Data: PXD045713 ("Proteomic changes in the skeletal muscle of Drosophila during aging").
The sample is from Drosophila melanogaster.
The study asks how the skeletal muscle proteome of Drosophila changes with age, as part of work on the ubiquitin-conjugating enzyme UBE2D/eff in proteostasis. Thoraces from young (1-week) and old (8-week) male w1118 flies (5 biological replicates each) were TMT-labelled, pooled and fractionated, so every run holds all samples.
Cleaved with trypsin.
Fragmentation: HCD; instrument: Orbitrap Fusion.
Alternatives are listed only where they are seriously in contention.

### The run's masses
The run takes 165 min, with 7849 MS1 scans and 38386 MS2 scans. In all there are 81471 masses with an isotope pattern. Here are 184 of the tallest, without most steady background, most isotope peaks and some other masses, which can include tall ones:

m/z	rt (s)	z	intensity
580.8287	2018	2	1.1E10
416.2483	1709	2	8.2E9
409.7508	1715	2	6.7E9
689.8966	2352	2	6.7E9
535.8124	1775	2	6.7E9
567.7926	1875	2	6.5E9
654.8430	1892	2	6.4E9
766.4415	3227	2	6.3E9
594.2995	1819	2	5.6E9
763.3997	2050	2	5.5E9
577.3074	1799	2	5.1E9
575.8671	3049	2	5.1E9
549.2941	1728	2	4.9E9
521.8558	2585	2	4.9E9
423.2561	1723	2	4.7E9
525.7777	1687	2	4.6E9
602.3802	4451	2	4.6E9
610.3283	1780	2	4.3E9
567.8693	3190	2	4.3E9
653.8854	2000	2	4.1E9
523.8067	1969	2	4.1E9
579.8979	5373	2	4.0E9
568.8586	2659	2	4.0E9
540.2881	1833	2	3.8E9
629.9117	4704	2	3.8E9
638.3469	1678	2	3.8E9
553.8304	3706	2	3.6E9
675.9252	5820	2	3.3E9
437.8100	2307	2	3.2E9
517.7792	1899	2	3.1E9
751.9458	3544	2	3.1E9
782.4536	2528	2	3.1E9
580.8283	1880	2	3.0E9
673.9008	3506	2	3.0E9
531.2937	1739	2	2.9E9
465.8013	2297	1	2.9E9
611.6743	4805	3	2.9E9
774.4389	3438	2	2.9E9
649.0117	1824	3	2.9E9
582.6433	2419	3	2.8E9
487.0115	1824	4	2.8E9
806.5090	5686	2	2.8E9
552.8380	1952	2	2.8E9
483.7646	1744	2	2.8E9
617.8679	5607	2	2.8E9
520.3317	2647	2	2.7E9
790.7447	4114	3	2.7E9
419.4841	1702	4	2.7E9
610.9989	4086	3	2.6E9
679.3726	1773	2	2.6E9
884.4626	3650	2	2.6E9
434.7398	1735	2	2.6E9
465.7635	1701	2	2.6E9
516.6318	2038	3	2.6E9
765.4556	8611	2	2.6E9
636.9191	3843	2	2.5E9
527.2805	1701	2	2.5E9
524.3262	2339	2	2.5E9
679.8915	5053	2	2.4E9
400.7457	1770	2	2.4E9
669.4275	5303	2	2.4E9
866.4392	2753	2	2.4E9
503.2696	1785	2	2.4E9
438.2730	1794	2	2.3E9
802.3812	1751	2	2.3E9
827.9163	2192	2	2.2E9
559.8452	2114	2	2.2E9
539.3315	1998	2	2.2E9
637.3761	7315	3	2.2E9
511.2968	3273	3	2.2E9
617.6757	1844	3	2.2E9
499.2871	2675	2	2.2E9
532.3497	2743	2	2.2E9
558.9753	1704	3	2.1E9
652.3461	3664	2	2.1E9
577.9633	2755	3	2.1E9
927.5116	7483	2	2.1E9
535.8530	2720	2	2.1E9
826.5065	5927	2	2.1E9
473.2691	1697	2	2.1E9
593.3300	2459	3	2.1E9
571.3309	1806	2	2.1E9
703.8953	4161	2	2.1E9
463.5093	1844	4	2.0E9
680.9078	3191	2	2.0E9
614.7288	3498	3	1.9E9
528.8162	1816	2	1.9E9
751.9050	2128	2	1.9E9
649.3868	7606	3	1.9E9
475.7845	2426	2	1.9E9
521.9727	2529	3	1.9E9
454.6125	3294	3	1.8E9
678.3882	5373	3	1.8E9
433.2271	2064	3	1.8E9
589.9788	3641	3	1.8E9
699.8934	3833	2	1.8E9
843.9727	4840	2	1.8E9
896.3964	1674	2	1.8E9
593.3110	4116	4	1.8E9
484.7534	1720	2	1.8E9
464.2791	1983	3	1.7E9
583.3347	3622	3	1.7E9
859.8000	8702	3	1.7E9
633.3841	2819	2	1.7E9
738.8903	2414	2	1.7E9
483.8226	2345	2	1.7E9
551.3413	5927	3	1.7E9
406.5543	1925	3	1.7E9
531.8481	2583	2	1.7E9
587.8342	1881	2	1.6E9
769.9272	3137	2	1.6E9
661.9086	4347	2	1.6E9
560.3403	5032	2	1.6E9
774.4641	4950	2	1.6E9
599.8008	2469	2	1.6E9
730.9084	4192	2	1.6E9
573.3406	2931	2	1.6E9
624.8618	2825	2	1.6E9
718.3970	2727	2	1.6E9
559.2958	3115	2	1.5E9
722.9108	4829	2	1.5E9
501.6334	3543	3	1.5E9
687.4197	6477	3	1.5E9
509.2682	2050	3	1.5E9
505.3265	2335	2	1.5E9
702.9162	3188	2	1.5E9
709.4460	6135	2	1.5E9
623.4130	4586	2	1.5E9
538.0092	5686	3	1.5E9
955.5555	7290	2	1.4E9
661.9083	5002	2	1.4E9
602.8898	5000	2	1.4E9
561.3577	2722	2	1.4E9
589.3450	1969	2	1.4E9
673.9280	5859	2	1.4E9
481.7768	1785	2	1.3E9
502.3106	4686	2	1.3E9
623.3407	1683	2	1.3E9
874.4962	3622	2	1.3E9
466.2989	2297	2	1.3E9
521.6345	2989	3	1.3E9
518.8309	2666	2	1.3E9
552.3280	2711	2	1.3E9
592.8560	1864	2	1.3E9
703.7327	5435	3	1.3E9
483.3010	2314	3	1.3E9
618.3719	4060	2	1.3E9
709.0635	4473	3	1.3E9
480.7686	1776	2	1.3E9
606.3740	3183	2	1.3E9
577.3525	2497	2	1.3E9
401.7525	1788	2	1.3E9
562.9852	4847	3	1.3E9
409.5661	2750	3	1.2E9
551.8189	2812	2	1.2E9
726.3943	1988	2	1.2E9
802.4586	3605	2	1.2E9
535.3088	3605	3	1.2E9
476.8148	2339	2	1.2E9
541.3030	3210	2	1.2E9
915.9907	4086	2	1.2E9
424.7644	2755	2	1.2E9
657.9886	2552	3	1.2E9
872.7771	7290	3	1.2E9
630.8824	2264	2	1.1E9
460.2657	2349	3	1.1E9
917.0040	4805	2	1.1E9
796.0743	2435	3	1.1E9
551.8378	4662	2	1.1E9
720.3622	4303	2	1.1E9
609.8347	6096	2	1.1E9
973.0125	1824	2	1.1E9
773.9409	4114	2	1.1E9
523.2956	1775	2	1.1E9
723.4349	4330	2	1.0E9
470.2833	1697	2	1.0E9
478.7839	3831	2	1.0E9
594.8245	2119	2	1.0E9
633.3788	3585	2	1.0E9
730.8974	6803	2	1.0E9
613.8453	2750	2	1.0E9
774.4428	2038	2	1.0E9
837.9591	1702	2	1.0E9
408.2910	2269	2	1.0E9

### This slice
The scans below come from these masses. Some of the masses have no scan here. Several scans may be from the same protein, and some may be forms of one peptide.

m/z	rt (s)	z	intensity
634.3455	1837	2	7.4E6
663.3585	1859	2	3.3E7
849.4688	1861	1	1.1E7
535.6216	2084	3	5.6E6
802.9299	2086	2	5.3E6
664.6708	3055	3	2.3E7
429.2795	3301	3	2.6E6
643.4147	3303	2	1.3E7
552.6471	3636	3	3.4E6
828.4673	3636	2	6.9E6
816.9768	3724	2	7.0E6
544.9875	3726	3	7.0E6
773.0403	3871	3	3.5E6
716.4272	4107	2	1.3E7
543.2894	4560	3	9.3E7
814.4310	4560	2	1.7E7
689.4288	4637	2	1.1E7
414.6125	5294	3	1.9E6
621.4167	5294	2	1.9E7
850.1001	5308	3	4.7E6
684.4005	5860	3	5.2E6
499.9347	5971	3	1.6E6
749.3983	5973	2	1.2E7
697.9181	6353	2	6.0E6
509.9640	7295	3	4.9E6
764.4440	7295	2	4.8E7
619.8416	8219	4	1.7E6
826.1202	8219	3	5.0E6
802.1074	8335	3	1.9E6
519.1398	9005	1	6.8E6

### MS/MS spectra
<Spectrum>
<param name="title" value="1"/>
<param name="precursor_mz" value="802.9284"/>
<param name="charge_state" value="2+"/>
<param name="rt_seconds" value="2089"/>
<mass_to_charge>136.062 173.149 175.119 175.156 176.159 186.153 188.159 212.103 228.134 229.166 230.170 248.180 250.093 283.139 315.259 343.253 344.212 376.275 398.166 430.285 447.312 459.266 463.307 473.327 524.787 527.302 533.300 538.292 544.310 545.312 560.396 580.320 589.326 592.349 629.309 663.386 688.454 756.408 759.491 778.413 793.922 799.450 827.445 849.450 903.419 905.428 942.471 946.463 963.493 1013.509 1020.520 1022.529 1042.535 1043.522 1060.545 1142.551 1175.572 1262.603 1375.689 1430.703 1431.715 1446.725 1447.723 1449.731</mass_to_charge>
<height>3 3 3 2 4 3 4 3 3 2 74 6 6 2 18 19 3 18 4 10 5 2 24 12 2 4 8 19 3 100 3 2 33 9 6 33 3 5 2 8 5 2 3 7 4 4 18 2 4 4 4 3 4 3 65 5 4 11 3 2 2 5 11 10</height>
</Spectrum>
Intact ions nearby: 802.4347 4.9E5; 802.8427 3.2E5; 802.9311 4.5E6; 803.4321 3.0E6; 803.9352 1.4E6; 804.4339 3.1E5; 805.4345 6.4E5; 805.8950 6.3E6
Matched peaks: 212.103 [PN internal]; 230.170 [intact tag]; 283.139 [PNA internal]; 315.259 [a1]; 343.253 [b1]; 376.275 [y1]; 398.166 [DPNA internal]; 430.285 [b2]; 463.307 [y2]; 527.302 [b3-H2O]; 545.312 [b3]; 592.349 [y3]; 663.386 [y4]; 756.408 [b5]; 778.413 [y5]; 793.922 [precursor-H2O++]; 799.450 [a6]; 827.445 [b6]; 849.450 [y6]; 942.471 [b7]; 946.463 [y7-NH3]; 963.493 [y7]; 1013.509 [b8]; 1042.535 [y8-H2O]; 1043.522 [y8-NH3]; 1060.545 [y8]; 1142.551 [b9]; 1175.572 [y9]; 1262.603 [y10]
Assignment: [+229.1629]-ISDPNADAESK[+229.1629]
Estimated confidence: 99%

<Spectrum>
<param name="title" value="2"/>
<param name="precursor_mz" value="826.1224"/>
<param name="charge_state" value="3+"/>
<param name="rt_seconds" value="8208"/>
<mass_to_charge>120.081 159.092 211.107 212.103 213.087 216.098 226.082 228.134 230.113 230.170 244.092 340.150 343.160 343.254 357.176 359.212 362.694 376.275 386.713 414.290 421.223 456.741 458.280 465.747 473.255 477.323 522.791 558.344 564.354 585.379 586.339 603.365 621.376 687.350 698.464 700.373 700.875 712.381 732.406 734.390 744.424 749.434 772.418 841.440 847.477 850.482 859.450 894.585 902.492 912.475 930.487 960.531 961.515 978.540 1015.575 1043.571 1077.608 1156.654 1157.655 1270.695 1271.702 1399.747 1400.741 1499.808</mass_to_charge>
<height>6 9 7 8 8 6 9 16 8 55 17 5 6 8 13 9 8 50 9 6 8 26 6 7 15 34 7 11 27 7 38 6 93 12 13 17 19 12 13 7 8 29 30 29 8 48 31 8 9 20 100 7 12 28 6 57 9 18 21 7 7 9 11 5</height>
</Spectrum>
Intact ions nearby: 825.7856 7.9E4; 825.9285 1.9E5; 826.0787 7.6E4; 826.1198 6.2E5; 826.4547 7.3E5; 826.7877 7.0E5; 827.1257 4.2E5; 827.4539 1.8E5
Matched peaks: 159.092 [imm(W)]; 212.103 [QT-H2O internal]; 216.098 [NE-CO internal]; 226.082 [NE-H2O internal]; 228.134 [NL internal]; 230.113 [QT internal]; 230.170 [intact tag]; 244.092 [NE internal]; 343.160 [NEV internal]; 357.176 [LNE internal]; 359.212 [b1]; 376.275 [y1]; 473.255 [b2]; 477.323 [y2]; 558.344 [a3]; 564.354 [y3]; 586.339 [b3]; 603.365 [y4-H2O]; 621.376 [y4]; 732.406 [y5-NH3]; 744.424 [a4]; 749.434 [y5]; 772.418 [b4]; 841.440 [b5-H2O]; 850.482 [y6]; 859.450 [b5]; 902.492 [a6]; 912.475 [b6-H2O]; 930.487 [b6]; 960.531 [y7-H2O]; 961.515 [y7-NH3]; 978.540 [y7]; 1015.575 [a7]; 1043.571 [b7]; 1077.608 [y8]; 1156.654 [b8]; 1157.655 [b8 isotope]; 1270.695 [b9]; 1271.702 [b9 isotope]; 1399.747 [b10]; 1400.741 [b10 isotope]
Assignment: [+229.1629]-ENLWSAILNEVQTQGSTK[+229.1629]
Estimated confidence: 99%

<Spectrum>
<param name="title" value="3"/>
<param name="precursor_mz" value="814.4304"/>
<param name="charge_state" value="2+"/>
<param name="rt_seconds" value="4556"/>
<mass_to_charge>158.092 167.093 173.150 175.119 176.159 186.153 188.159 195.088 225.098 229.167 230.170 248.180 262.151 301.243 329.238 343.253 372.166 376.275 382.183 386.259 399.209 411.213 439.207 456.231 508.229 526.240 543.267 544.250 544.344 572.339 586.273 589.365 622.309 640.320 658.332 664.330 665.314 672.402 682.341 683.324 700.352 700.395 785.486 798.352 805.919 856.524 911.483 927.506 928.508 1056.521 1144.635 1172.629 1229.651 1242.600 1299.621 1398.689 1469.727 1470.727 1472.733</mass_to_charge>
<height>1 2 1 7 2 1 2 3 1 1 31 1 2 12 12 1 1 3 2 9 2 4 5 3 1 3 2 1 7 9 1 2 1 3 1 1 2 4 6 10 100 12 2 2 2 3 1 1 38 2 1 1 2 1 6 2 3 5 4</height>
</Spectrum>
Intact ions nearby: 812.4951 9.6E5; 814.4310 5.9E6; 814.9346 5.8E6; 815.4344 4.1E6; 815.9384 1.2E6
Matched peaks: 158.092 [y1-NH3]; 167.093 [GH-CO internal]; 175.119 [y1]; 195.088 [GH internal]; 225.098 [HS internal]; 230.170 [intact tag]; 262.151 [y2]; 301.243 [a1]; 329.238 [b1]; 372.166 [GWQ internal]; 382.183 [y3-NH3]; 386.259 [b2]; 399.209 [y3]; 439.207 [y4-NH3]; 456.231 [y4]; 526.240 [PFGHS internal]; 544.344 [a3]; 572.339 [b3]; 586.273 [y5-NH3]; 672.402 [a4]; 682.341 [y6-H2O]; 683.324 [y6-NH3]; 700.352 [y6]; 700.395 [b4]; 798.352 [y7-NH3]; 805.919 [precursor-NH3++]; 911.483 [b6-NH3]; 928.508 [b6]; 1056.521 [y9]; 1144.635 [a8]; 1172.629 [b8]; 1229.651 [b9]; 1242.600 [y10]; 1299.621 [y11]
Assignment: [+229.1629]-VGWQIDPFGHSR
Estimated confidence: 99%

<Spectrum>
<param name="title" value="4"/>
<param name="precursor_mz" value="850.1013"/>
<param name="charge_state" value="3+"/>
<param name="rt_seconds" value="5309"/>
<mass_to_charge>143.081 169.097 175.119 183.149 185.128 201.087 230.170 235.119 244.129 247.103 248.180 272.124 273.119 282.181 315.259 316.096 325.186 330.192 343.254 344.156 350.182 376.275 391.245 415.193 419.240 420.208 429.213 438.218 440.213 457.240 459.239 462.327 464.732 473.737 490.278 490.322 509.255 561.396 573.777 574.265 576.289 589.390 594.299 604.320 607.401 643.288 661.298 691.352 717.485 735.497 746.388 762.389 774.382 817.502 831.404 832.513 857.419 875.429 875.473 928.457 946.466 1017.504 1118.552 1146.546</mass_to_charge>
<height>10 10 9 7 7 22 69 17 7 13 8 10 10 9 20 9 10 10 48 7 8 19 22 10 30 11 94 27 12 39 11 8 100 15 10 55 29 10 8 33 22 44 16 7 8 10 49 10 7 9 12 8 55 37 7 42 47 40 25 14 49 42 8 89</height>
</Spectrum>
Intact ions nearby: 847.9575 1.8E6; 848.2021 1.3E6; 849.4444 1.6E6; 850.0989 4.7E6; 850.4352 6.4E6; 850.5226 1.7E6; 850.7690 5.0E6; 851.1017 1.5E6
Matched peaks: 230.170 [intact tag]; 244.129 [TAA internal]; 247.103 [y2]; 272.124 [AAE internal]; 273.119 [ASN internal]; 282.181 [PAL internal]; 325.186 [PLN internal]; 344.156 [AASN internal]; 419.240 [PALH internal]; 440.213 [y4-NH3]; 457.240 [y4]; 459.239 [b2]; 574.265 [b3]; 594.299 [y5]; 643.288 [b4-H2O]; 661.298 [b4]; 746.388 [a5]; 774.382 [b5]; 857.419 [b6-H2O]; 875.429 [b6]; 875.473 [y8]; 928.457 [b7-H2O]; 946.466 [b7]; 1017.504 [b8]; 1118.552 [a9]; 1146.546 [b9]
Assignment: [+229.1629]-NDDSLTAAEIAASNAPALHPLNN
Estimated confidence: 99%

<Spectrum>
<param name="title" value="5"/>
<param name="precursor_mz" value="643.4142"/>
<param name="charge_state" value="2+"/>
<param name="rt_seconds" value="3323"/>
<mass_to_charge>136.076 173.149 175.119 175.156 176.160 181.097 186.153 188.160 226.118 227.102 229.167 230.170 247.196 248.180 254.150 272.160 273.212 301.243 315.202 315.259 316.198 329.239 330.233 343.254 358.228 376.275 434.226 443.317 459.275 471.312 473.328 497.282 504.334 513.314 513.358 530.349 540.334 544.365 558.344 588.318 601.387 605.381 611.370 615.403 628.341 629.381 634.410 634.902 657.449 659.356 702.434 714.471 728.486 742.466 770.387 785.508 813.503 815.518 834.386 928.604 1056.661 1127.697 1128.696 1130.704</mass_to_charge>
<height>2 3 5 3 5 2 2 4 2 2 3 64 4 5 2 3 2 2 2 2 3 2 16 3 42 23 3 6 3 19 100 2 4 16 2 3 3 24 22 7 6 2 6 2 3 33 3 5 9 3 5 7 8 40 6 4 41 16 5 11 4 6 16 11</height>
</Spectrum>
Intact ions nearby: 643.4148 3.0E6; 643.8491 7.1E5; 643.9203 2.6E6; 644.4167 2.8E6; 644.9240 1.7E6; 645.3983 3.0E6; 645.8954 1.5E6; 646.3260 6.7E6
Matched peaks: 230.170 [intact tag]; 254.150 [LSA-H2O internal]; 272.160 [LSA internal]; 330.233 [a1]; 358.228 [b1]; 376.275 [y1]; 443.317 [a2]; 471.312 [b2]; 473.328 [y2]; 530.349 [a3]; 540.334 [b3-H2O]; 544.365 [y3]; 558.344 [b3]; 601.387 [a4]; 611.370 [b4-H2O]; 629.381 [b4]; 634.410 [precursor-H2O++]; 634.902 [precursor-NH3++]; 657.449 [y4]; 714.471 [a5]; 728.486 [y5]; 742.466 [b5]; 785.508 [a6]; 813.503 [b6]; 815.518 [y6]; 928.604 [y7]
Assignment: [+229.1629]-QLSALAPK[+229.1629]
Estimated confidence: 99%

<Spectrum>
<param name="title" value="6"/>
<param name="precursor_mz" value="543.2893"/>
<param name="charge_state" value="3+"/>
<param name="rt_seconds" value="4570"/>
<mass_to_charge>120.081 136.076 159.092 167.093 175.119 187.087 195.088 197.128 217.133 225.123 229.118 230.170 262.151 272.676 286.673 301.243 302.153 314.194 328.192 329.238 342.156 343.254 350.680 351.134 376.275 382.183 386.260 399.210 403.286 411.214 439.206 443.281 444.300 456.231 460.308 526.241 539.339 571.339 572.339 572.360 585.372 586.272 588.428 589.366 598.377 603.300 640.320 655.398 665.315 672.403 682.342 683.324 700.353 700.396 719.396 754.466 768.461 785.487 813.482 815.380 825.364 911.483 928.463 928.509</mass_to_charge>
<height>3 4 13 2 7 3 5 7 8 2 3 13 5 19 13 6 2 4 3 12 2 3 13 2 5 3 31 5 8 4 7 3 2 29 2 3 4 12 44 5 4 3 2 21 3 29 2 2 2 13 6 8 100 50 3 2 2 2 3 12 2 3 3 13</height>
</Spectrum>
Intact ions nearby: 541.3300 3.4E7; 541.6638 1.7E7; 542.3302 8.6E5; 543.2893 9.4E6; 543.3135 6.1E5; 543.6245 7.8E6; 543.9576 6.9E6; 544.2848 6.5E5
The same neutral mass as scan 3, in a different charge state and at about the same time. Recurring here: that scan's b3, b4, b6, y1, y2, y3, y4 and y6.
Matched peaks: 120.081 [imm(F)]; 159.092 [imm(W)]; 167.093 [GH-CO internal]; 175.119 [y1]; 195.088 [GH internal]; 229.118 [ID internal]; 230.170 [intact tag]; 262.151 [y2]; 301.243 [a1]; 302.153 [y5++]; 329.238 [b1]; 342.156 [FGH internal]; 350.680 [y6++]; 382.183 [y3-NH3]; 386.260 [b2]; 399.210 [y3]; 439.206 [y4-NH3]; 456.231 [y4]; 526.241 [PFGHS internal]; 572.339 [b3]; 586.272 [y5-NH3]; 603.300 [y5]; 672.403 [a4]; 682.342 [y6-H2O]; 683.324 [y6-NH3]; 700.353 [y6]; 700.396 [b4]; 785.487 [a5]; 813.482 [b5]; 815.380 [y7]; 911.483 [b6-NH3]; 928.463 [y8]; 928.509 [b6]
Assignment: [+229.1629]-VGWQIDPFGHSR
Estimated confidence: 99%

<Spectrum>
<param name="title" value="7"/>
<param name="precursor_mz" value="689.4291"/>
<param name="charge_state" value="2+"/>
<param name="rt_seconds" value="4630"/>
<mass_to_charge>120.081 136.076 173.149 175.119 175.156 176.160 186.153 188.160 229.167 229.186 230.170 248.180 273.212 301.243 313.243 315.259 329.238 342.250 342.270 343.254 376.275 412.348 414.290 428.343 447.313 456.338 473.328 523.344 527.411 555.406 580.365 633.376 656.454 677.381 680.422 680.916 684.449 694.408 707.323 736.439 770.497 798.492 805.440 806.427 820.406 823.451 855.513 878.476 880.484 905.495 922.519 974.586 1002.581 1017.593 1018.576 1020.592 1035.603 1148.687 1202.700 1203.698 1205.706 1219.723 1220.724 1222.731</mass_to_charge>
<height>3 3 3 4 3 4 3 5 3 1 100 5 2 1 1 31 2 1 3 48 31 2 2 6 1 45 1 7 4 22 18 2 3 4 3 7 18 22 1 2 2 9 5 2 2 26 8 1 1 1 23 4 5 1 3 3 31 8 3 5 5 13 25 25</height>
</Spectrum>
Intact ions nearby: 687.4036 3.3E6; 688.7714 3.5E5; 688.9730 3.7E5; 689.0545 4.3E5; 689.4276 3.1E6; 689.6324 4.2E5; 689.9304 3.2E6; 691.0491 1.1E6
Matched peaks: 120.081 [imm(F)]; 230.170 [intact tag]; 315.259 [a1]; 343.254 [b1]; 376.275 [y1]; 428.343 [a2]; 456.338 [b2]; 523.344 [y2]; 527.411 [a3]; 555.406 [b3]; 580.365 [y3]; 656.454 [a4]; 677.381 [y4-NH3]; 680.422 [precursor-H2O++]; 680.916 [precursor-NH3++]; 684.449 [b4]; 694.408 [y4]; 770.497 [a5]; 798.492 [b5]; 805.440 [y5-H2O]; 806.427 [y5-NH3]; 823.451 [y5]; 855.513 [b6]; 905.495 [y6-NH3]; 922.519 [y6]; 974.586 [a7]; 1002.581 [b7]; 1017.593 [y7-H2O]; 1018.576 [y7-NH3]; 1035.603 [y7]
Assignment: [+229.1629]-ILVENGFK[+229.1629]
Estimated confidence: 99%

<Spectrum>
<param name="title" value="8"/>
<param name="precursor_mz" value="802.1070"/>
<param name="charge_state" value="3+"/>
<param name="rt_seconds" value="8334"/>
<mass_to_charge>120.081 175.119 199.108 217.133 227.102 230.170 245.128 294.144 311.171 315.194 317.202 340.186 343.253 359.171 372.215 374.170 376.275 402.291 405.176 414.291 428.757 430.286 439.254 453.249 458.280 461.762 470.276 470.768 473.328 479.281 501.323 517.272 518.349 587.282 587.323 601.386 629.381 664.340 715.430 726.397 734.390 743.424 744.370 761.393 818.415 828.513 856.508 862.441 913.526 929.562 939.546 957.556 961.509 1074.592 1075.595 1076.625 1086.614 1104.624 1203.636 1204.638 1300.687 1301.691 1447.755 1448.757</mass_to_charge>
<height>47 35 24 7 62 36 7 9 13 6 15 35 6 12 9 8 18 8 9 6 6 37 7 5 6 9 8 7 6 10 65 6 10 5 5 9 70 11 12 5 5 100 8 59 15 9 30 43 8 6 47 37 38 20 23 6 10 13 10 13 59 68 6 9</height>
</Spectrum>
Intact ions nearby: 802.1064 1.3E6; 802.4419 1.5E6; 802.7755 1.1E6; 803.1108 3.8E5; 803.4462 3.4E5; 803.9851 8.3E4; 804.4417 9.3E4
Matched peaks: 120.081 [imm(F)]; 175.119 [y1]; 199.108 [TP internal]; 217.133 [FP-CO internal]; 227.102 [PE internal]; 230.170 [intact tag]; 245.128 [FP internal]; 317.202 [b1]; 340.186 [PEL internal]; 359.171 [PFN internal]; 374.170 [FPE internal]; 402.291 [a2]; 430.286 [b2]; 439.254 [PELV internal]; 473.328 [a3]; 501.323 [b3]; 517.272 [y4]; 587.282 [PFNID internal]; 601.386 [a4]; 629.381 [b4]; 664.340 [y5]; 715.430 [a5]; 726.397 [b5-NH3]; 743.424 [b5]; 744.370 [y6-NH3]; 761.393 [y6]; 828.513 [a6]; 856.508 [b6]; 862.441 [y7]; 929.562 [a7]; 939.546 [b7-H2O]; 957.556 [b7]; 961.509 [y8]; 1074.592 [y9]; 1075.595 [y9 isotope]; 1076.625 [a8]; 1086.614 [b8-H2O]; 1104.624 [b8]; 1203.636 [y10]; 1204.638 [y10 isotope]; 1300.687 [y11]; 1301.691 [y11 isotope]; 1447.755 [y12]; 1448.757 [y12 isotope]
Assignment: [+229.1629]-SIAQNLTFPELVTPFNIDR
Estimated confidence: 99%

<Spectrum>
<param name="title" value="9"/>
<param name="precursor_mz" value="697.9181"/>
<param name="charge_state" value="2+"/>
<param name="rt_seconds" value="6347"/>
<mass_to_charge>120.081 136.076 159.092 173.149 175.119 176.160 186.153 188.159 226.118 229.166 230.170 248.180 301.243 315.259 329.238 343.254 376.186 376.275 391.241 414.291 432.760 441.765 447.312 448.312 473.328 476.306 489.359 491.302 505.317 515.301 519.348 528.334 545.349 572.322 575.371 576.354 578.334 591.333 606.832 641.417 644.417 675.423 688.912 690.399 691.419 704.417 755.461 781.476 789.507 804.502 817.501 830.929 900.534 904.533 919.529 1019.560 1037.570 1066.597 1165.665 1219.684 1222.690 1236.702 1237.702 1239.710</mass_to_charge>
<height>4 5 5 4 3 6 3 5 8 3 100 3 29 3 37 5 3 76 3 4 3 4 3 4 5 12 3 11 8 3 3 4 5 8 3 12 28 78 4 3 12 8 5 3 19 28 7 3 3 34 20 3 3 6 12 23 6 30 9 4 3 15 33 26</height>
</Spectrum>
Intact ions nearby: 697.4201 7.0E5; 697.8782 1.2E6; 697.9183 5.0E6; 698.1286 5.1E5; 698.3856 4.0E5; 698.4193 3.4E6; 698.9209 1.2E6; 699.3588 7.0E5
Matched peaks: 120.081 [imm(F)]; 230.170 [intact tag]; 301.243 [a1]; 329.238 [b1]; 376.186 [FDL internal]; 376.275 [y1]; 448.312 [a2]; 476.306 [b2]; 491.302 [y2]; 578.334 [y3]; 591.333 [b3]; 688.912 [precursor-H2O++]; 691.419 [y4]; 704.417 [b4]; 789.507 [a5]; 804.502 [y5]; 817.501 [b5]; 904.533 [b6]; 919.529 [y6]; 1019.560 [b7]; 1066.597 [y7]
Assignment: [+229.1629]-VFDLLSDK[+229.1629]
Estimated confidence: 99%

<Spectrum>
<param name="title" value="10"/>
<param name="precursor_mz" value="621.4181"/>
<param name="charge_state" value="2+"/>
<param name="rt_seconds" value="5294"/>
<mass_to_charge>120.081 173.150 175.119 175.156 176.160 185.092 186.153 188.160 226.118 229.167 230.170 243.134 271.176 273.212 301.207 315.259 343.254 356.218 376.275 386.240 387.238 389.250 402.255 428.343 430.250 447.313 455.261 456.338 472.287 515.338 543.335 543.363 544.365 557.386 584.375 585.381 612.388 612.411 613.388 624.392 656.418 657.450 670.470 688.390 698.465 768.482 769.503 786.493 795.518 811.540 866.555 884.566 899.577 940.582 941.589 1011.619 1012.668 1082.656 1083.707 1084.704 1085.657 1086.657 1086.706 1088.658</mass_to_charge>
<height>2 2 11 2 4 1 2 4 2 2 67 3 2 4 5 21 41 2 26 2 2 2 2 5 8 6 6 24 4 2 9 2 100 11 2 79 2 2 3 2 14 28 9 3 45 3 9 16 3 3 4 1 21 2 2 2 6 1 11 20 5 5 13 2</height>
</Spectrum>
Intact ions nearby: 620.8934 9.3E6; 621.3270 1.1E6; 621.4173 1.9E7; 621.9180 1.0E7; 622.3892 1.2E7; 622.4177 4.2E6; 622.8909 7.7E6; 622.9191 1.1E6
Matched peaks: 230.170 [intact tag]; 243.134 [LE internal]; 315.259 [a1]; 343.254 [b1]; 356.218 [LEL internal]; 376.275 [y1]; 428.343 [a2]; 447.313 [y2]; 456.338 [b2]; 544.365 [y3]; 557.386 [a3]; 585.381 [b3]; 612.411 [precursor-H2O++]; 657.450 [y4]; 670.470 [a4]; 698.465 [b4]; 768.482 [y5-H2O]; 786.493 [y5]; 795.518 [b5]; 866.555 [b6]; 899.577 [y6]
Assignment: [+229.1629]-LLELPAK[+229.1629]
Estimated confidence: 99%

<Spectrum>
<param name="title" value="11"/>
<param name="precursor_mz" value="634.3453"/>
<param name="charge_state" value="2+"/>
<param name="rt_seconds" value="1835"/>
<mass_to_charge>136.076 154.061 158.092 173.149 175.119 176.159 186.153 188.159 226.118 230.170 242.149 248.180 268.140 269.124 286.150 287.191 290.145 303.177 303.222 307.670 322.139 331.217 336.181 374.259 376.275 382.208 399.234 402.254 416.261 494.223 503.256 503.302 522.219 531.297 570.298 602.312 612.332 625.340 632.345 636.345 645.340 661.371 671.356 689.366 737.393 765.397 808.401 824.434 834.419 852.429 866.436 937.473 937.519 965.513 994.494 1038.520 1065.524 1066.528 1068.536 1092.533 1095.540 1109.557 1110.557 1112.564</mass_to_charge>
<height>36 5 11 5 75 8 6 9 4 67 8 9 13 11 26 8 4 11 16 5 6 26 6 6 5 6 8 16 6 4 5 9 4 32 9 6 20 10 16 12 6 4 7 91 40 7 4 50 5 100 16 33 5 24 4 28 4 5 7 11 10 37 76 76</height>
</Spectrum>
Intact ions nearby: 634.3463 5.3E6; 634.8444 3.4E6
Matched peaks: 136.076 [imm(Y)]; 158.092 [y1-NH3]; 175.119 [y1]; 230.170 [intact tag]; 242.149 [IQ internal]; 286.150 [y2-NH3]; 303.177 [y2]; 303.222 [a1]; 322.139 [TGY internal]; 331.217 [b1]; 374.259 [a2]; 399.234 [y3-NH3]; 402.254 [b2]; 416.261 [y3]; 503.302 [a3]; 531.297 [b3]; 625.340 [precursor-H2O++]; 632.345 [b4]; 636.345 [y5]; 661.371 [a5]; 671.356 [b5-H2O]; 689.366 [b5]; 737.393 [y6]; 824.434 [a6]; 834.419 [b6-H2O]; 852.429 [b6]; 866.436 [y7]; 937.473 [y8]; 937.519 [a7]; 965.513 [b7]
Assignment: [+229.1629]-TAETGYIQR
Estimated confidence: 80%
Alternatives: [+229.1629]-TAETGYLQR [20%]
Mass alone cannot separate the I and L versions.

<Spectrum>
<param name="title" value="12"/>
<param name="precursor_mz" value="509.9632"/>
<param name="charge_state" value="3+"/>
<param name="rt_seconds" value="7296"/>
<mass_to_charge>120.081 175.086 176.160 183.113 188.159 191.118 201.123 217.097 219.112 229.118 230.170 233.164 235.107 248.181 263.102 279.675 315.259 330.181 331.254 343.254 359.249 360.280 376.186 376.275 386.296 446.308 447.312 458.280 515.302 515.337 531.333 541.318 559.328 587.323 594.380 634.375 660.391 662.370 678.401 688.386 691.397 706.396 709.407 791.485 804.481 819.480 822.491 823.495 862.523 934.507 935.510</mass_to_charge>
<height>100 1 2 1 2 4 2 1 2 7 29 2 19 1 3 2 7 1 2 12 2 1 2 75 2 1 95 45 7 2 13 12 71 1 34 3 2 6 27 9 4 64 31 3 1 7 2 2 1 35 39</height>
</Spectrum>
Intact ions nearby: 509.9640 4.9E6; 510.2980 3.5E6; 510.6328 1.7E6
Matched peaks: 120.081 [imm(F)]; 191.118 [FA-CO internal]; 201.123 [LD-CO internal]; 219.112 [FA internal]; 229.118 [LD internal]; 230.170 [intact tag]; 235.107 [DF-CO internal]; 263.102 [DF internal]; 315.259 [a1]; 343.254 [b1]; 359.249 [y1-NH3]; 376.186 [FLD internal]; 376.275 [y1]; 447.312 [y2]; 458.280 [b2]; 531.333 [a3]; 541.318 [b3-H2O]; 559.328 [b3]; 594.380 [y3]; 678.401 [a4]; 688.386 [b4-H2O]; 691.397 [y4-H2O]; 706.396 [b4]; 709.407 [y4]; 791.485 [a5]; 804.481 [y5-H2O]; 819.480 [b5]; 822.491 [y5]; 823.495 [y5 isotope]; 934.507 [b6]; 935.510 [b6 isotope]
Assignment: [+229.1629]-IDTFLDFAK[+229.1629]
Estimated confidence: 99%

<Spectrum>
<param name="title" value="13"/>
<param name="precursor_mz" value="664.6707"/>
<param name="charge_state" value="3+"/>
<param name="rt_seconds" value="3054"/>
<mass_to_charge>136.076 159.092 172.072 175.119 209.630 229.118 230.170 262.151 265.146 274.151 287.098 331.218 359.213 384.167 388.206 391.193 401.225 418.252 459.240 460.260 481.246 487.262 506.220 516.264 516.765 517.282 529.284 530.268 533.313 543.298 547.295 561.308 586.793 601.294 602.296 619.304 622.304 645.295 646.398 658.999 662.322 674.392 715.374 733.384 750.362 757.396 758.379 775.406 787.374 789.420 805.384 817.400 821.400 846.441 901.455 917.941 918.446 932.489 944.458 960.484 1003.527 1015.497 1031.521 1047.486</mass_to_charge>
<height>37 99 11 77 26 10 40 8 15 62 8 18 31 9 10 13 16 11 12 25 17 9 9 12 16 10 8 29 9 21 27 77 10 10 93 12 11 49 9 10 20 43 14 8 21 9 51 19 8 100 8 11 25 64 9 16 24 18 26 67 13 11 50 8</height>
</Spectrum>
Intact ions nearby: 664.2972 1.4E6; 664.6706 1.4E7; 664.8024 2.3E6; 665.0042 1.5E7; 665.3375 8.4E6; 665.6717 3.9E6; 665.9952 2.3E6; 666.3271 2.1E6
Matched peaks: 159.092 [imm(W)]; 172.072 [GN internal]; 175.119 [y1]; 209.630 [y3++]; 229.118 [LD internal]; 230.170 [intact tag]; 265.146 [y4-H2O++]; 274.151 [y4++]; 287.098 [DGN internal]; 331.218 [y2]; 359.213 [b1]; 388.206 [y6++]; 401.225 [y3-NH3]; 418.252 [y3]; 460.260 [b2]; 481.246 [y7++]; 516.765 [y8++]; 529.284 [y4-H2O]; 530.268 [y4-NH3]; 533.313 [a3]; 543.298 [b3-H2O]; 547.295 [y4]; 561.308 [b3]; 602.296 [y10++]; 645.295 [y5-NH3]; 646.398 [a4]; 658.999 [precursor-NH3+++]; 662.322 [y5]; 674.392 [b4]; 757.396 [y6-H2O]; 758.379 [y6-NH3]; 775.406 [y6]; 789.420 [b5]; 817.400 [y14++]; 846.441 [b6]; 932.489 [a7]; 944.458 [y7-NH3]; 960.484 [b7]; 1003.527 [a8]; 1015.497 [y8-NH3]; 1031.521 [b8]
Assignment: [+229.1629]-ETTLDGNAWLDESRR
Estimated confidence: 99%

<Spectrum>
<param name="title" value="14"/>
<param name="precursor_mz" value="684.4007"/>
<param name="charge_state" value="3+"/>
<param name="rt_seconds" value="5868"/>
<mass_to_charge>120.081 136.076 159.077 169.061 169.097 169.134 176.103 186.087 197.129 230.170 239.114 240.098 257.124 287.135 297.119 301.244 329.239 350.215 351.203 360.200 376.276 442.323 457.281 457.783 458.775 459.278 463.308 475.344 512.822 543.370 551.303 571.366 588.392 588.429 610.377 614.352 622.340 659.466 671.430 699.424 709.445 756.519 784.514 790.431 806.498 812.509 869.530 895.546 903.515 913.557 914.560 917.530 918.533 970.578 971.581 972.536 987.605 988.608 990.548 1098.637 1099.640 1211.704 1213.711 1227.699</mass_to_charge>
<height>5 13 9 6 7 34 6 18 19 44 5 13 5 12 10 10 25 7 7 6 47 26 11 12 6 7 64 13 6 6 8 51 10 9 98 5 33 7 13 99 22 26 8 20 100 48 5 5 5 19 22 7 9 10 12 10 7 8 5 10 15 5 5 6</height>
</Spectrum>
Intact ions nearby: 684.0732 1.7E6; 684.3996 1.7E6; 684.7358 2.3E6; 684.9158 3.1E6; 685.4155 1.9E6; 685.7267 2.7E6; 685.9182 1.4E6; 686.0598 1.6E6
Matched peaks: 136.076 [imm(Y)]; 230.170 [intact tag]; 376.276 [y1]; 475.344 [y2]; 551.303 [b3]; 588.429 [y3]; 622.340 [b4]; 659.466 [y4]; 756.519 [y5]; 790.431 [b6]; 903.515 [b7]; 972.536 [b8-H2O]; 990.548 [b8]
Assignment: [+229.1629]-SYAAPAISYAAPALVK[+229.1629]
Estimated confidence: 99%

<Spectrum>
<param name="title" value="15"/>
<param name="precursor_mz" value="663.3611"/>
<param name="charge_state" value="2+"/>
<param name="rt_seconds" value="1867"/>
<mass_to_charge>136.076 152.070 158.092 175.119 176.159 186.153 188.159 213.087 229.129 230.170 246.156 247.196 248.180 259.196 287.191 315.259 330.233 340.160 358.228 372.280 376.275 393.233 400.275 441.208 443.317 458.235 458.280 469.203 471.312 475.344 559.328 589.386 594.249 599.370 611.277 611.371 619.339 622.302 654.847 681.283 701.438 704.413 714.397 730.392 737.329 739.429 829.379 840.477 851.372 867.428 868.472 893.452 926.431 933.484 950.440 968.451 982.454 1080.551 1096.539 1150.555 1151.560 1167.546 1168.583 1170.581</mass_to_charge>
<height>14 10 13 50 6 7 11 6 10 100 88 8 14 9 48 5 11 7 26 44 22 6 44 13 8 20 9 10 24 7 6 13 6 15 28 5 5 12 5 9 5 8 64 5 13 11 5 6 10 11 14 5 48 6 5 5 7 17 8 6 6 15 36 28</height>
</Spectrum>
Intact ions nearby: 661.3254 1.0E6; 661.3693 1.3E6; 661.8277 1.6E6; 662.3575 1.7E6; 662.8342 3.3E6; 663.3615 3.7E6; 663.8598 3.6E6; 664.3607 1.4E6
Matched peaks: 136.076 [imm(Y)]; 230.170 [intact tag]; 376.275 [y1]; 393.233 [b1]; 458.235 [y6-H2O++]; 475.344 [y2]; 589.386 [y3]; 622.302 [b3]; 654.847 [precursor-NH3++]; 704.413 [y4]; 737.329 [b4]; 851.372 [b5]; 933.484 [y6]; 950.440 [b6]
Assignment: [+229.1629]-YNDDNVK[+229.1629]
Estimated confidence: 90%

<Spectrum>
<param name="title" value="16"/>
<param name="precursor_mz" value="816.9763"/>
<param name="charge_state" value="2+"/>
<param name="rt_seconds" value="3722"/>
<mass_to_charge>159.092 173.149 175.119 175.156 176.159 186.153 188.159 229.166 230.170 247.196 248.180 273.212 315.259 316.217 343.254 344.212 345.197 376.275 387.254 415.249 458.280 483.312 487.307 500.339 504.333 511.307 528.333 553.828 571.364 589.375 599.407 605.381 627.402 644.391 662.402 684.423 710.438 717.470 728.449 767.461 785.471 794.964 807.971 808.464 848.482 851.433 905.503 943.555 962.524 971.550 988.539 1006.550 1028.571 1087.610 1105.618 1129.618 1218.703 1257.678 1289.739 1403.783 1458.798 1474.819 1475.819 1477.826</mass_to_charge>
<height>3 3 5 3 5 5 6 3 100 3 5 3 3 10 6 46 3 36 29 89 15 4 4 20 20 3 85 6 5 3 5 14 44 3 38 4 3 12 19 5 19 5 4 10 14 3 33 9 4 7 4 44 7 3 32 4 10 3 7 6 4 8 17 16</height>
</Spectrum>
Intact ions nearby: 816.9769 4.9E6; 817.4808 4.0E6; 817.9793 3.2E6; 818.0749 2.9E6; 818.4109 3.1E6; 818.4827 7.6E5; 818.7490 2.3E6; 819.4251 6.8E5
Matched peaks: 159.092 [imm(W)]; 230.170 [intact tag]; 316.217 [a1]; 344.212 [b1]; 376.275 [y1]; 387.254 [a2]; 415.249 [b2]; 487.307 [y2-NH3]; 500.339 [a3]; 504.333 [y2]; 511.307 [b3-NH3]; 528.333 [b3]; 599.407 [a4]; 605.381 [y3]; 627.402 [b4]; 644.391 [y4-H2O]; 662.402 [y4]; 710.438 [b5-H2O]; 728.449 [b5]; 767.461 [b6-H2O]; 785.471 [b6]; 807.971 [precursor-H2O++]; 808.464 [precursor-NH3++]; 848.482 [y5]; 905.503 [y6]; 943.555 [a7]; 971.550 [b7]; 988.539 [y7-H2O]; 1006.550 [y7]; 1028.571 [b8]; 1087.610 [y8-H2O]; 1105.618 [y8]; 1129.618 [b9]; 1218.703 [y9]; 1257.678 [b10]; 1289.739 [y10]
Assignment: [+229.1629]-NAIVTGWGTQK[+229.1629]
Estimated confidence: 99%

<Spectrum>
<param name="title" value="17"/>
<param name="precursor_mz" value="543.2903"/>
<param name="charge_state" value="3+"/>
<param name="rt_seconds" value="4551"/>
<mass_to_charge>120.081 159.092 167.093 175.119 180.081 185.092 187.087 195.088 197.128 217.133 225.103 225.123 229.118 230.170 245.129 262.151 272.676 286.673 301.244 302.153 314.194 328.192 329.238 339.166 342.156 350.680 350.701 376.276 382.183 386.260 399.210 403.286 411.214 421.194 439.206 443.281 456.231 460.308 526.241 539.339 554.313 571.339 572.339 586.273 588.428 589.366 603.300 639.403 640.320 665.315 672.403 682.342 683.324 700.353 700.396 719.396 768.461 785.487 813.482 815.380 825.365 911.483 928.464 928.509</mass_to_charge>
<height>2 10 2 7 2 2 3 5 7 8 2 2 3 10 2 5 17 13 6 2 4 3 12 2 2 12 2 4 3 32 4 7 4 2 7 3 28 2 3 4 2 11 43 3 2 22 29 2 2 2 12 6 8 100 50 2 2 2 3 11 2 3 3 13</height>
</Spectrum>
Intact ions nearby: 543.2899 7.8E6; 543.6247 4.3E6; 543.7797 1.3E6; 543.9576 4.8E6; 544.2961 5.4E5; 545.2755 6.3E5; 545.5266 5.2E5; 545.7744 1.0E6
The same neutral mass as scan 3, in a different charge state and at about the same time. Recurring here: scan 3's b3, b4, b6, y1, y2, y3, y4 and y6.
Matched peaks: 120.081 [imm(F)]; 159.092 [imm(W)]; 167.093 [GH-CO internal]; 175.119 [y1]; 195.088 [GH internal]; 217.133 [PF-CO internal]; 229.118 [ID internal]; 230.170 [intact tag]; 245.129 [PF internal]; 262.151 [y2]; 301.244 [a1]; 302.153 [y5++]; 329.238 [b1]; 342.156 [FGH internal]; 350.680 [y6++]; 382.183 [y3-NH3]; 386.260 [b2]; 399.210 [y3]; 439.206 [y4-NH3]; 456.231 [y4]; 526.241 [PFGHS internal]; 572.339 [b3]; 586.273 [y5-NH3]; 603.300 [y5]; 672.403 [a4]; 682.342 [y6-H2O]; 683.324 [y6-NH3]; 700.353 [y6]; 700.396 [b4]; 785.487 [a5]; 813.482 [b5]; 815.380 [y7]; 911.483 [b6-NH3]; 928.464 [y8]; 928.509 [b6]
Assignment: [+229.1629]-VGWQIDPFGHSR
Estimated confidence: 99%

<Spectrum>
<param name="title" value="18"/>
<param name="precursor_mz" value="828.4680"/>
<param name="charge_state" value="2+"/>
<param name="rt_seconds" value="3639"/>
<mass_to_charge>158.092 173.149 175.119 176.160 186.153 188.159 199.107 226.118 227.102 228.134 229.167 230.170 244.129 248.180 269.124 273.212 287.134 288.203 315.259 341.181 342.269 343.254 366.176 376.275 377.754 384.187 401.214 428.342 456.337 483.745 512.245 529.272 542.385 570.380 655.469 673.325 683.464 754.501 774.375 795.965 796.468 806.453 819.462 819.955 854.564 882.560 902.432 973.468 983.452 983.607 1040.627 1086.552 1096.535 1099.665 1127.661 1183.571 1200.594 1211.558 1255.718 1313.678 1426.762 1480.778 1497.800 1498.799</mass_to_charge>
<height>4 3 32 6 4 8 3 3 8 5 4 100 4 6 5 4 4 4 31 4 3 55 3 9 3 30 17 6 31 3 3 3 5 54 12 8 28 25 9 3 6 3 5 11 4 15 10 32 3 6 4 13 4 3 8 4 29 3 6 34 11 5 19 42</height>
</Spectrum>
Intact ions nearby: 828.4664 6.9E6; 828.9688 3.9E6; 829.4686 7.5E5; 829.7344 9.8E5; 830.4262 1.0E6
Matched peaks: 158.092 [y1-NH3]; 175.119 [y1]; 199.107 [PE-CO internal]; 226.118 [QP internal]; 227.102 [PE internal]; 228.134 [LN internal]; 230.170 [intact tag]; 287.134 [y2-NH3]; 315.259 [a1]; 343.254 [b1]; 384.187 [y3-NH3]; 401.214 [y3]; 428.342 [a2]; 456.337 [b2]; 512.245 [y4-NH3]; 529.272 [y4]; 542.385 [a3]; 570.380 [b3]; 655.469 [a4]; 673.325 [y6]; 683.464 [b4]; 754.501 [b5]; 774.375 [y7]; 819.462 [precursor-H2O++]; 819.955 [precursor-NH3++]; 854.564 [a6]; 882.560 [b6]; 902.432 [y8]; 973.468 [y9]; 983.607 [b7]; 1040.627 [b8]; 1086.552 [y10]; 1099.665 [a9]; 1127.661 [b9]; 1183.571 [y11-NH3]; 1200.594 [y11]; 1255.718 [b10]; 1313.678 [y12]
Assignment: [+229.1629]-LLNIAQTGSQPER
Estimated confidence: 99%

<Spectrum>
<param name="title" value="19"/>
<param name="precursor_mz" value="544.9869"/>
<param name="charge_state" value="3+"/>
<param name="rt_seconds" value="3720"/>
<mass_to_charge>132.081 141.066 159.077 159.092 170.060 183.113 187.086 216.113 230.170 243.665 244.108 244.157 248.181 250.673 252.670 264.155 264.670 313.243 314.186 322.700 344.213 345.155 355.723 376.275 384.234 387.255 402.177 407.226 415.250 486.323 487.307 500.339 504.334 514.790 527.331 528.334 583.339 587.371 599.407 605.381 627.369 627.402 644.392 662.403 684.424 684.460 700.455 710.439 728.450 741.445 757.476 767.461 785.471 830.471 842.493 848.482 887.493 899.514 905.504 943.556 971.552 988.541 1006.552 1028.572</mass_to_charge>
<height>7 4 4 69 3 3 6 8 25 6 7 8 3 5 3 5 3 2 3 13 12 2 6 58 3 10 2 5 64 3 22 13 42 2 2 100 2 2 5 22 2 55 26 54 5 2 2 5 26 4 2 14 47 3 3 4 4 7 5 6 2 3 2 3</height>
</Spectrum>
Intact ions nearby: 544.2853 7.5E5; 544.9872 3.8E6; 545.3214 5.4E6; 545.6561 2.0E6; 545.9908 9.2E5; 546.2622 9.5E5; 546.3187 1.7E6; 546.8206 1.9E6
The same neutral mass as scan 16, at another charge and at about the same time. Recurring here: that scan's b8, y1, y2, y3, y4, y5, y6 and y7.
Matched peaks: 141.066 [TG-H2O internal]; 159.077 [TG internal]; 159.092 [imm(W)]; 216.113 [GW-CO internal]; 230.170 [intact tag]; 244.108 [GW internal]; 244.157 [y2-NH3++]; 252.670 [y2++]; 322.700 [y4-H2O++]; 344.213 [b1]; 345.155 [TGW internal]; 376.275 [y1]; 387.255 [a2]; 402.177 [TGWG internal]; 415.250 [b2]; 486.323 [y2-H2O]; 487.307 [y2-NH3]; 500.339 [a3]; 504.334 [y2]; 528.334 [b3]; 587.371 [y3-H2O]; 599.407 [a4]; 605.381 [y3]; 627.402 [b4]; 644.392 [y4-H2O]; 662.403 [y4]; 700.455 [a5]; 710.439 [b5-H2O]; 728.450 [b5]; 757.476 [a6]; 767.461 [b6-H2O]; 785.471 [b6]; 830.471 [y5-H2O]; 848.482 [y5]; 887.493 [y6-H2O]; 905.504 [y6]; 943.556 [a7]; 971.552 [b7]; 988.541 [y7-H2O]; 1006.552 [y7]; 1028.572 [b8]
Assignment: [+229.1629]-NAIVTGWGTQK[+229.1629]
Estimated confidence: 99%

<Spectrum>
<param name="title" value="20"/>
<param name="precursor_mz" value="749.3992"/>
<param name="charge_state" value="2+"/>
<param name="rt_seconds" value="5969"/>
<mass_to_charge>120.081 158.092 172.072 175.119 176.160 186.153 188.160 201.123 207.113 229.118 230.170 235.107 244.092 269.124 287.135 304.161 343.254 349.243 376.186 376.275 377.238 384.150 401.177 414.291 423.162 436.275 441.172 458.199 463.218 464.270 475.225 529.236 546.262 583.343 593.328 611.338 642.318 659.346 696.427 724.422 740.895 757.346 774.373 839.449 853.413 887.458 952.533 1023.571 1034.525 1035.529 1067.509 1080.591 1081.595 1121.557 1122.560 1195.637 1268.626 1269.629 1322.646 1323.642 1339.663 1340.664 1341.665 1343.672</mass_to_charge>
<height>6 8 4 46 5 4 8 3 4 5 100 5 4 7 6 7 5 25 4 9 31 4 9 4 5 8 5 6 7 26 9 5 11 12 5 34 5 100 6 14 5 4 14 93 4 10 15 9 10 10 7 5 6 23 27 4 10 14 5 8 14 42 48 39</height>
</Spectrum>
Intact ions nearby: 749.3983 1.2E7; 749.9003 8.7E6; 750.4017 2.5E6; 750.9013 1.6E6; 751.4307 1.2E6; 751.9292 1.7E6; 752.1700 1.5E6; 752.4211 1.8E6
Matched peaks: 120.081 [imm(F)]; 158.092 [y1-NH3]; 172.072 [GN internal]; 175.119 [y1]; 201.123 [ID-CO internal]; 207.113 [SF-CO internal]; 229.118 [ID internal]; 230.170 [intact tag]; 235.107 [SF internal]; 244.092 [NE internal]; 287.135 [y2-NH3]; 304.161 [y2]; 349.243 [a1]; 376.186 [FID internal]; 377.238 [b1]; 401.177 [y3-NH3]; 436.275 [a2]; 458.199 [y4-NH3]; 463.218 [SFID internal]; 464.270 [b2]; 475.225 [y4]; 529.236 [y5-NH3]; 546.262 [y5]; 583.343 [a3]; 593.328 [b3-H2O]; 611.338 [b3]; 642.318 [y6-NH3]; 659.346 [y6]; 696.427 [a4]; 724.422 [b4]; 757.346 [y7-NH3]; 774.373 [y7]; 839.449 [b5]; 887.458 [y8]; 952.533 [b6]; 1023.571 [b7]; 1034.525 [y9]; 1035.529 [y9 isotope]; 1080.591 [b8]; 1081.595 [b8 isotope]; 1121.557 [y10]; 1122.560 [y10 isotope]
Assignment: [+229.1629]-FSFIDLAGNER
Estimated confidence: 99%

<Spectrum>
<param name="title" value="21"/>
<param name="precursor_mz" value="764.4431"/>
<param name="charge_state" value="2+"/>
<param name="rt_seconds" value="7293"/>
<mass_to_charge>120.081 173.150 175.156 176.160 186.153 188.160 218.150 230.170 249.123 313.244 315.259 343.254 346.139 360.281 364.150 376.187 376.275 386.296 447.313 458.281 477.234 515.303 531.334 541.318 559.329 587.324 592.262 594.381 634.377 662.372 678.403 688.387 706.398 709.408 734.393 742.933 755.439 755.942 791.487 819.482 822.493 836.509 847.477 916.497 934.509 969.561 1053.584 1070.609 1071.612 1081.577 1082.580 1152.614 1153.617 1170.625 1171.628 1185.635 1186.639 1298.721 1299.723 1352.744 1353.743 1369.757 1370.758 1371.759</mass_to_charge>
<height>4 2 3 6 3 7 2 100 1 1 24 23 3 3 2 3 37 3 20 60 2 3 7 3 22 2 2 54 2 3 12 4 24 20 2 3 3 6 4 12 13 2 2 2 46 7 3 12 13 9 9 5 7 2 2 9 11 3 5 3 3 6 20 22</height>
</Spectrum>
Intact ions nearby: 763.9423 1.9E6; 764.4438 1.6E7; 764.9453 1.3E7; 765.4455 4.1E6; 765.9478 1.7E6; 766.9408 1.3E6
Same neutral mass as scan 12, at another charge and at about the same time. Shared peaks include scan 12's b4, b5, b6, y1, y2, y3, y4 and y5.
Matched peaks: 120.081 [imm(F)]; 230.170 [intact tag]; 249.123 [TF internal]; 315.259 [a1]; 343.254 [b1]; 346.139 [DTF-H2O internal]; 364.150 [DTF internal]; 376.187 [FLD internal]; 376.275 [y1]; 447.313 [y2]; 458.281 [b2]; 477.234 [DTFL internal]; 531.334 [a3]; 541.318 [b3-H2O]; 559.329 [b3]; 594.381 [y3]; 678.403 [a4]; 688.387 [b4-H2O]; 706.398 [b4]; 709.408 [y4]; 755.439 [precursor-H2O++]; 791.487 [a5]; 819.482 [b5]; 822.493 [y5]; 916.497 [b6-H2O]; 934.509 [b6]; 969.561 [y6]; 1053.584 [y7-NH3]; 1070.609 [y7]; 1071.612 [y7 isotope]; 1081.577 [b7]; 1082.580 [b7 isotope]; 1152.614 [b8]; 1153.617 [b8 isotope]; 1185.635 [y8]; 1186.639 [y8 isotope]
Assignment: [+229.1629]-IDTFLDFAK[+229.1629]
Estimated confidence: 99%

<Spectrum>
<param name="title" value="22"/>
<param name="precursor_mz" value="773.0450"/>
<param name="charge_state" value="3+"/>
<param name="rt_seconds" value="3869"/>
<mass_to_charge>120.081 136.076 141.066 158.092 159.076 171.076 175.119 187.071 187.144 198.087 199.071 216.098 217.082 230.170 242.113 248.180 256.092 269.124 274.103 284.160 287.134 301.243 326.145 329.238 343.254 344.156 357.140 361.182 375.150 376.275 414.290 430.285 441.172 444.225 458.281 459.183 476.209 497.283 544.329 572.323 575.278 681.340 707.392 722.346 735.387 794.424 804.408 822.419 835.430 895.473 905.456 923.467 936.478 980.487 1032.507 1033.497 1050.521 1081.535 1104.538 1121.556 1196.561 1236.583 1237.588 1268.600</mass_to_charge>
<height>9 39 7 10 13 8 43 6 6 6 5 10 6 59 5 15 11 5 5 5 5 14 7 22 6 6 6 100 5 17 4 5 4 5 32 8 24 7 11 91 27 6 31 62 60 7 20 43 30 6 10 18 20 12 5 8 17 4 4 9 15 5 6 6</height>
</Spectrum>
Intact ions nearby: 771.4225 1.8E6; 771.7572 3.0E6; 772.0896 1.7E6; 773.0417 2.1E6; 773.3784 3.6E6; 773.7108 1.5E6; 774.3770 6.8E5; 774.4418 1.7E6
Matched peaks: 120.081 [imm(F)]; 136.076 [imm(Y)]; 141.066 [TG-H2O internal]; 158.092 [y1-NH3]; 159.076 [TG internal]; 175.119 [y1]; 187.071 [DA internal]; 198.087 [NT-H2O internal]; 199.071 [TD-H2O internal]; 216.098 [NT internal]; 217.082 [TD internal]; 230.170 [intact tag]; 256.092 [GTD-H2O internal]; 274.103 [GTD internal]; 287.134 [y2-NH3]; 301.243 [a1]; 329.238 [b1]; 344.156 [y3-NH3]; 361.182 [y3]; 375.150 [TGTD internal]; 430.285 [a2]; 458.281 [b2]; 459.183 [y4-NH3]; 476.209 [y4]; 544.329 [a3]; 572.323 [b3]; 575.278 [y5]; 707.392 [a4]; 722.346 [y6]; 735.387 [b4]; 794.424 [a5]; 804.408 [b5-H2O]; 822.419 [b5]; 835.430 [y7]; 895.473 [a6]; 905.456 [b6-H2O]; 923.467 [b6]; 936.478 [y8]; 980.487 [b7]; 1032.507 [y9-H2O]; 1033.497 [y9-NH3]; 1050.521 [y9]; 1081.535 [b8]; 1104.538 [y10-NH3]; 1121.556 [y10]; 1196.561 [b9]; 1236.583 [y11]; 1237.588 [y11 isotope]
Assignment: [+229.1629]-VENYSTGTDANTLFVDGER
Estimated confidence: 99%

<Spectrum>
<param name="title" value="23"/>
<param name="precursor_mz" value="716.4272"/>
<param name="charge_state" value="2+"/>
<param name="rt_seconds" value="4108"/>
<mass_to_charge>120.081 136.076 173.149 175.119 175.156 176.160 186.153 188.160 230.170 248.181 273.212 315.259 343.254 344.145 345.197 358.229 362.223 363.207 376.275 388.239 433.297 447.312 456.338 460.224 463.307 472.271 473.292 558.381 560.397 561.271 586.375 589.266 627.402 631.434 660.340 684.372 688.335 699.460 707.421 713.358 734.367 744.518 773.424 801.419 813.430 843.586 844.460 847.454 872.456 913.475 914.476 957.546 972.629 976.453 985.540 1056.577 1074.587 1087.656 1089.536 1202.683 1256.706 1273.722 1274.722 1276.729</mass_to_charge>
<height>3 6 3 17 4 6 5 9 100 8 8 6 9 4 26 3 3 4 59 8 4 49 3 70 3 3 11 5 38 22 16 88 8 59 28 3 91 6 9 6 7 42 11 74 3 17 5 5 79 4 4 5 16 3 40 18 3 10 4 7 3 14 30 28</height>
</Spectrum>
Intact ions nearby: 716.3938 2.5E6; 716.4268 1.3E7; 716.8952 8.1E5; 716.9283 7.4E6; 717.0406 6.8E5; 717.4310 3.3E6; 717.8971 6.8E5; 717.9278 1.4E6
Matched peaks: 230.170 [intact tag]; 344.145 [DEV internal]; 345.197 [b1]; 376.275 [y1]; 447.312 [y2]; 460.224 [b2]; 560.397 [y3]; 561.271 [a3]; 589.266 [b3]; 631.434 [y4]; 660.340 [a4]; 688.335 [b4]; 707.421 [precursor-H2O++]; 744.518 [y5]; 773.424 [a5]; 801.419 [b5]; 843.586 [y6]; 844.460 [a6]; 872.456 [b6]; 957.546 [a7]; 972.629 [y7]; 985.540 [b7]; 1056.577 [b8]; 1087.656 [y8]
Assignment: [+229.1629]-DDEVIALAK[+229.1629]
Estimated confidence: 99%

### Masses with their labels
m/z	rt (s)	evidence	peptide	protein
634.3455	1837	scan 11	[+229.1629]-TAETGYIQR (I or L uncertain)	Polr2A
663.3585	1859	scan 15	[+229.1629]-YNDDNVK[+229.1629]	MRG15
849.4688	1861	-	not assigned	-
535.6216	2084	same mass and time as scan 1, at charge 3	[+229.1629]-ISDPNADAESK[+229.1629]	GM16226p (Q9VJ60)
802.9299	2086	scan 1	[+229.1629]-ISDPNADAESK[+229.1629]	GM16226p (Q9VJ60)
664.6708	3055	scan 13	[+229.1629]-ETTLDGNAWLDESRR	LManII
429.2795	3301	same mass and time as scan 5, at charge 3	[+229.1629]-QLSALAPK[+229.1629]	LManII
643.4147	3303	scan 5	[+229.1629]-QLSALAPK[+229.1629]	LManII
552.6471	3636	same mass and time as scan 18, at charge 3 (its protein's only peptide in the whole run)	[+229.1629]-LLNIAQTGSQPER	LD21810p (Q9VJ64) (rests on one peptide)
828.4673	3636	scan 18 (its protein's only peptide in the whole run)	[+229.1629]-LLNIAQTGSQPER	LD21810p (Q9VJ64) (rests on one peptide)
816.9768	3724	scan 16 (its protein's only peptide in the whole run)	[+229.1629]-NAIVTGWGTQK[+229.1629]	Phenoloxidase-activating factor 2 (Q9VW19) (rests on one peptide)
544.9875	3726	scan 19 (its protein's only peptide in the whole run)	[+229.1629]-NAIVTGWGTQK[+229.1629]	Phenoloxidase-activating factor 2 (Q9VW19) (rests on one peptide)
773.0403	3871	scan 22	[+229.1629]-VENYSTGTDANTLFVDGER	MRG15
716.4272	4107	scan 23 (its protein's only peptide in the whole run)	[+229.1629]-DDEVIALAK[+229.1629]	TfIIS (rests on one peptide)
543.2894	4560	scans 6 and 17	[+229.1629]-VGWQIDPFGHSR	LManII
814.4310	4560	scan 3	[+229.1629]-VGWQIDPFGHSR	LManII
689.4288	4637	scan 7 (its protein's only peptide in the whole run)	[+229.1629]-ILVENGFK[+229.1629]	gw (rests on one peptide)
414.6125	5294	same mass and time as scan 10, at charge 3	[+229.1629]-LLELPAK[+229.1629]	MRG15
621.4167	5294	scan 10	[+229.1629]-LLELPAK[+229.1629]	MRG15
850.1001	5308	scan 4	[+229.1629]-NDDSLTAAEIAASNAPALHPLNN	GM16226p (Q9VJ60)
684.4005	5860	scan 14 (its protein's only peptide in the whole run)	[+229.1629]-SYAAPAISYAAPALVK[+229.1629]	Cuticle protein 16.5-like (Q9W287) (rests on one peptide)
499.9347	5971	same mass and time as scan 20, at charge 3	[+229.1629]-FSFIDLAGNER	Klp10A
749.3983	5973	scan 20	[+229.1629]-FSFIDLAGNER	Klp10A
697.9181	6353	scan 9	[+229.1629]-VFDLLSDK[+229.1629]	Klp10A
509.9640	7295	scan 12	[+229.1629]-IDTFLDFAK[+229.1629]	LManII
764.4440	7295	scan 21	[+229.1629]-IDTFLDFAK[+229.1629]	LManII
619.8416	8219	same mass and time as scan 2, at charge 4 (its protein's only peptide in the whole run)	[+229.1629]-ENLWSAILNEVQTQGSTK[+229.1629]	Dlic (rests on one peptide)
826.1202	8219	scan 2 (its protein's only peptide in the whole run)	[+229.1629]-ENLWSAILNEVQTQGSTK[+229.1629]	Dlic (rests on one peptide)
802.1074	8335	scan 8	[+229.1629]-SIAQNLTFPELVTPFNIDR	Polr2A
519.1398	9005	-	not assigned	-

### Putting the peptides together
- Scans 1 and 4: 2 peptides of GM16226p (Dmel\CG10343, Q9VJ60). These scans cover residues 135-145 and 192-214 of its 214 residues.
- Scans 3, 5, 6, 12, 13, 17 and 21: 4 peptides of Alpha-mannosidase (LManII, Q9VKV1). These scans cover residues 175-186, 276-284, 397-404 and 955-969 of its 1080 residues.
- Scans 8 and 11: 2 peptides of DNA-directed RNA polymerase II subunit RPB1 (Polr2A, P04052). These scans cover residues 375-393 and 846-854 of its 1887 residues.
- Scans 9 and 20: 2 peptides of Kinesin-like protein Klp10A (Klp10A, Q960Z0). These scans cover residues 429-436 and 510-520 of its 805 residues.
- Scans 10, 15 and 22: 3 peptides of NuA4 complex subunit EAF3 homolog (MRG15, Q9Y0I1). These scans cover residues 9-27, 76-82 and 281-287 of its 424 residues.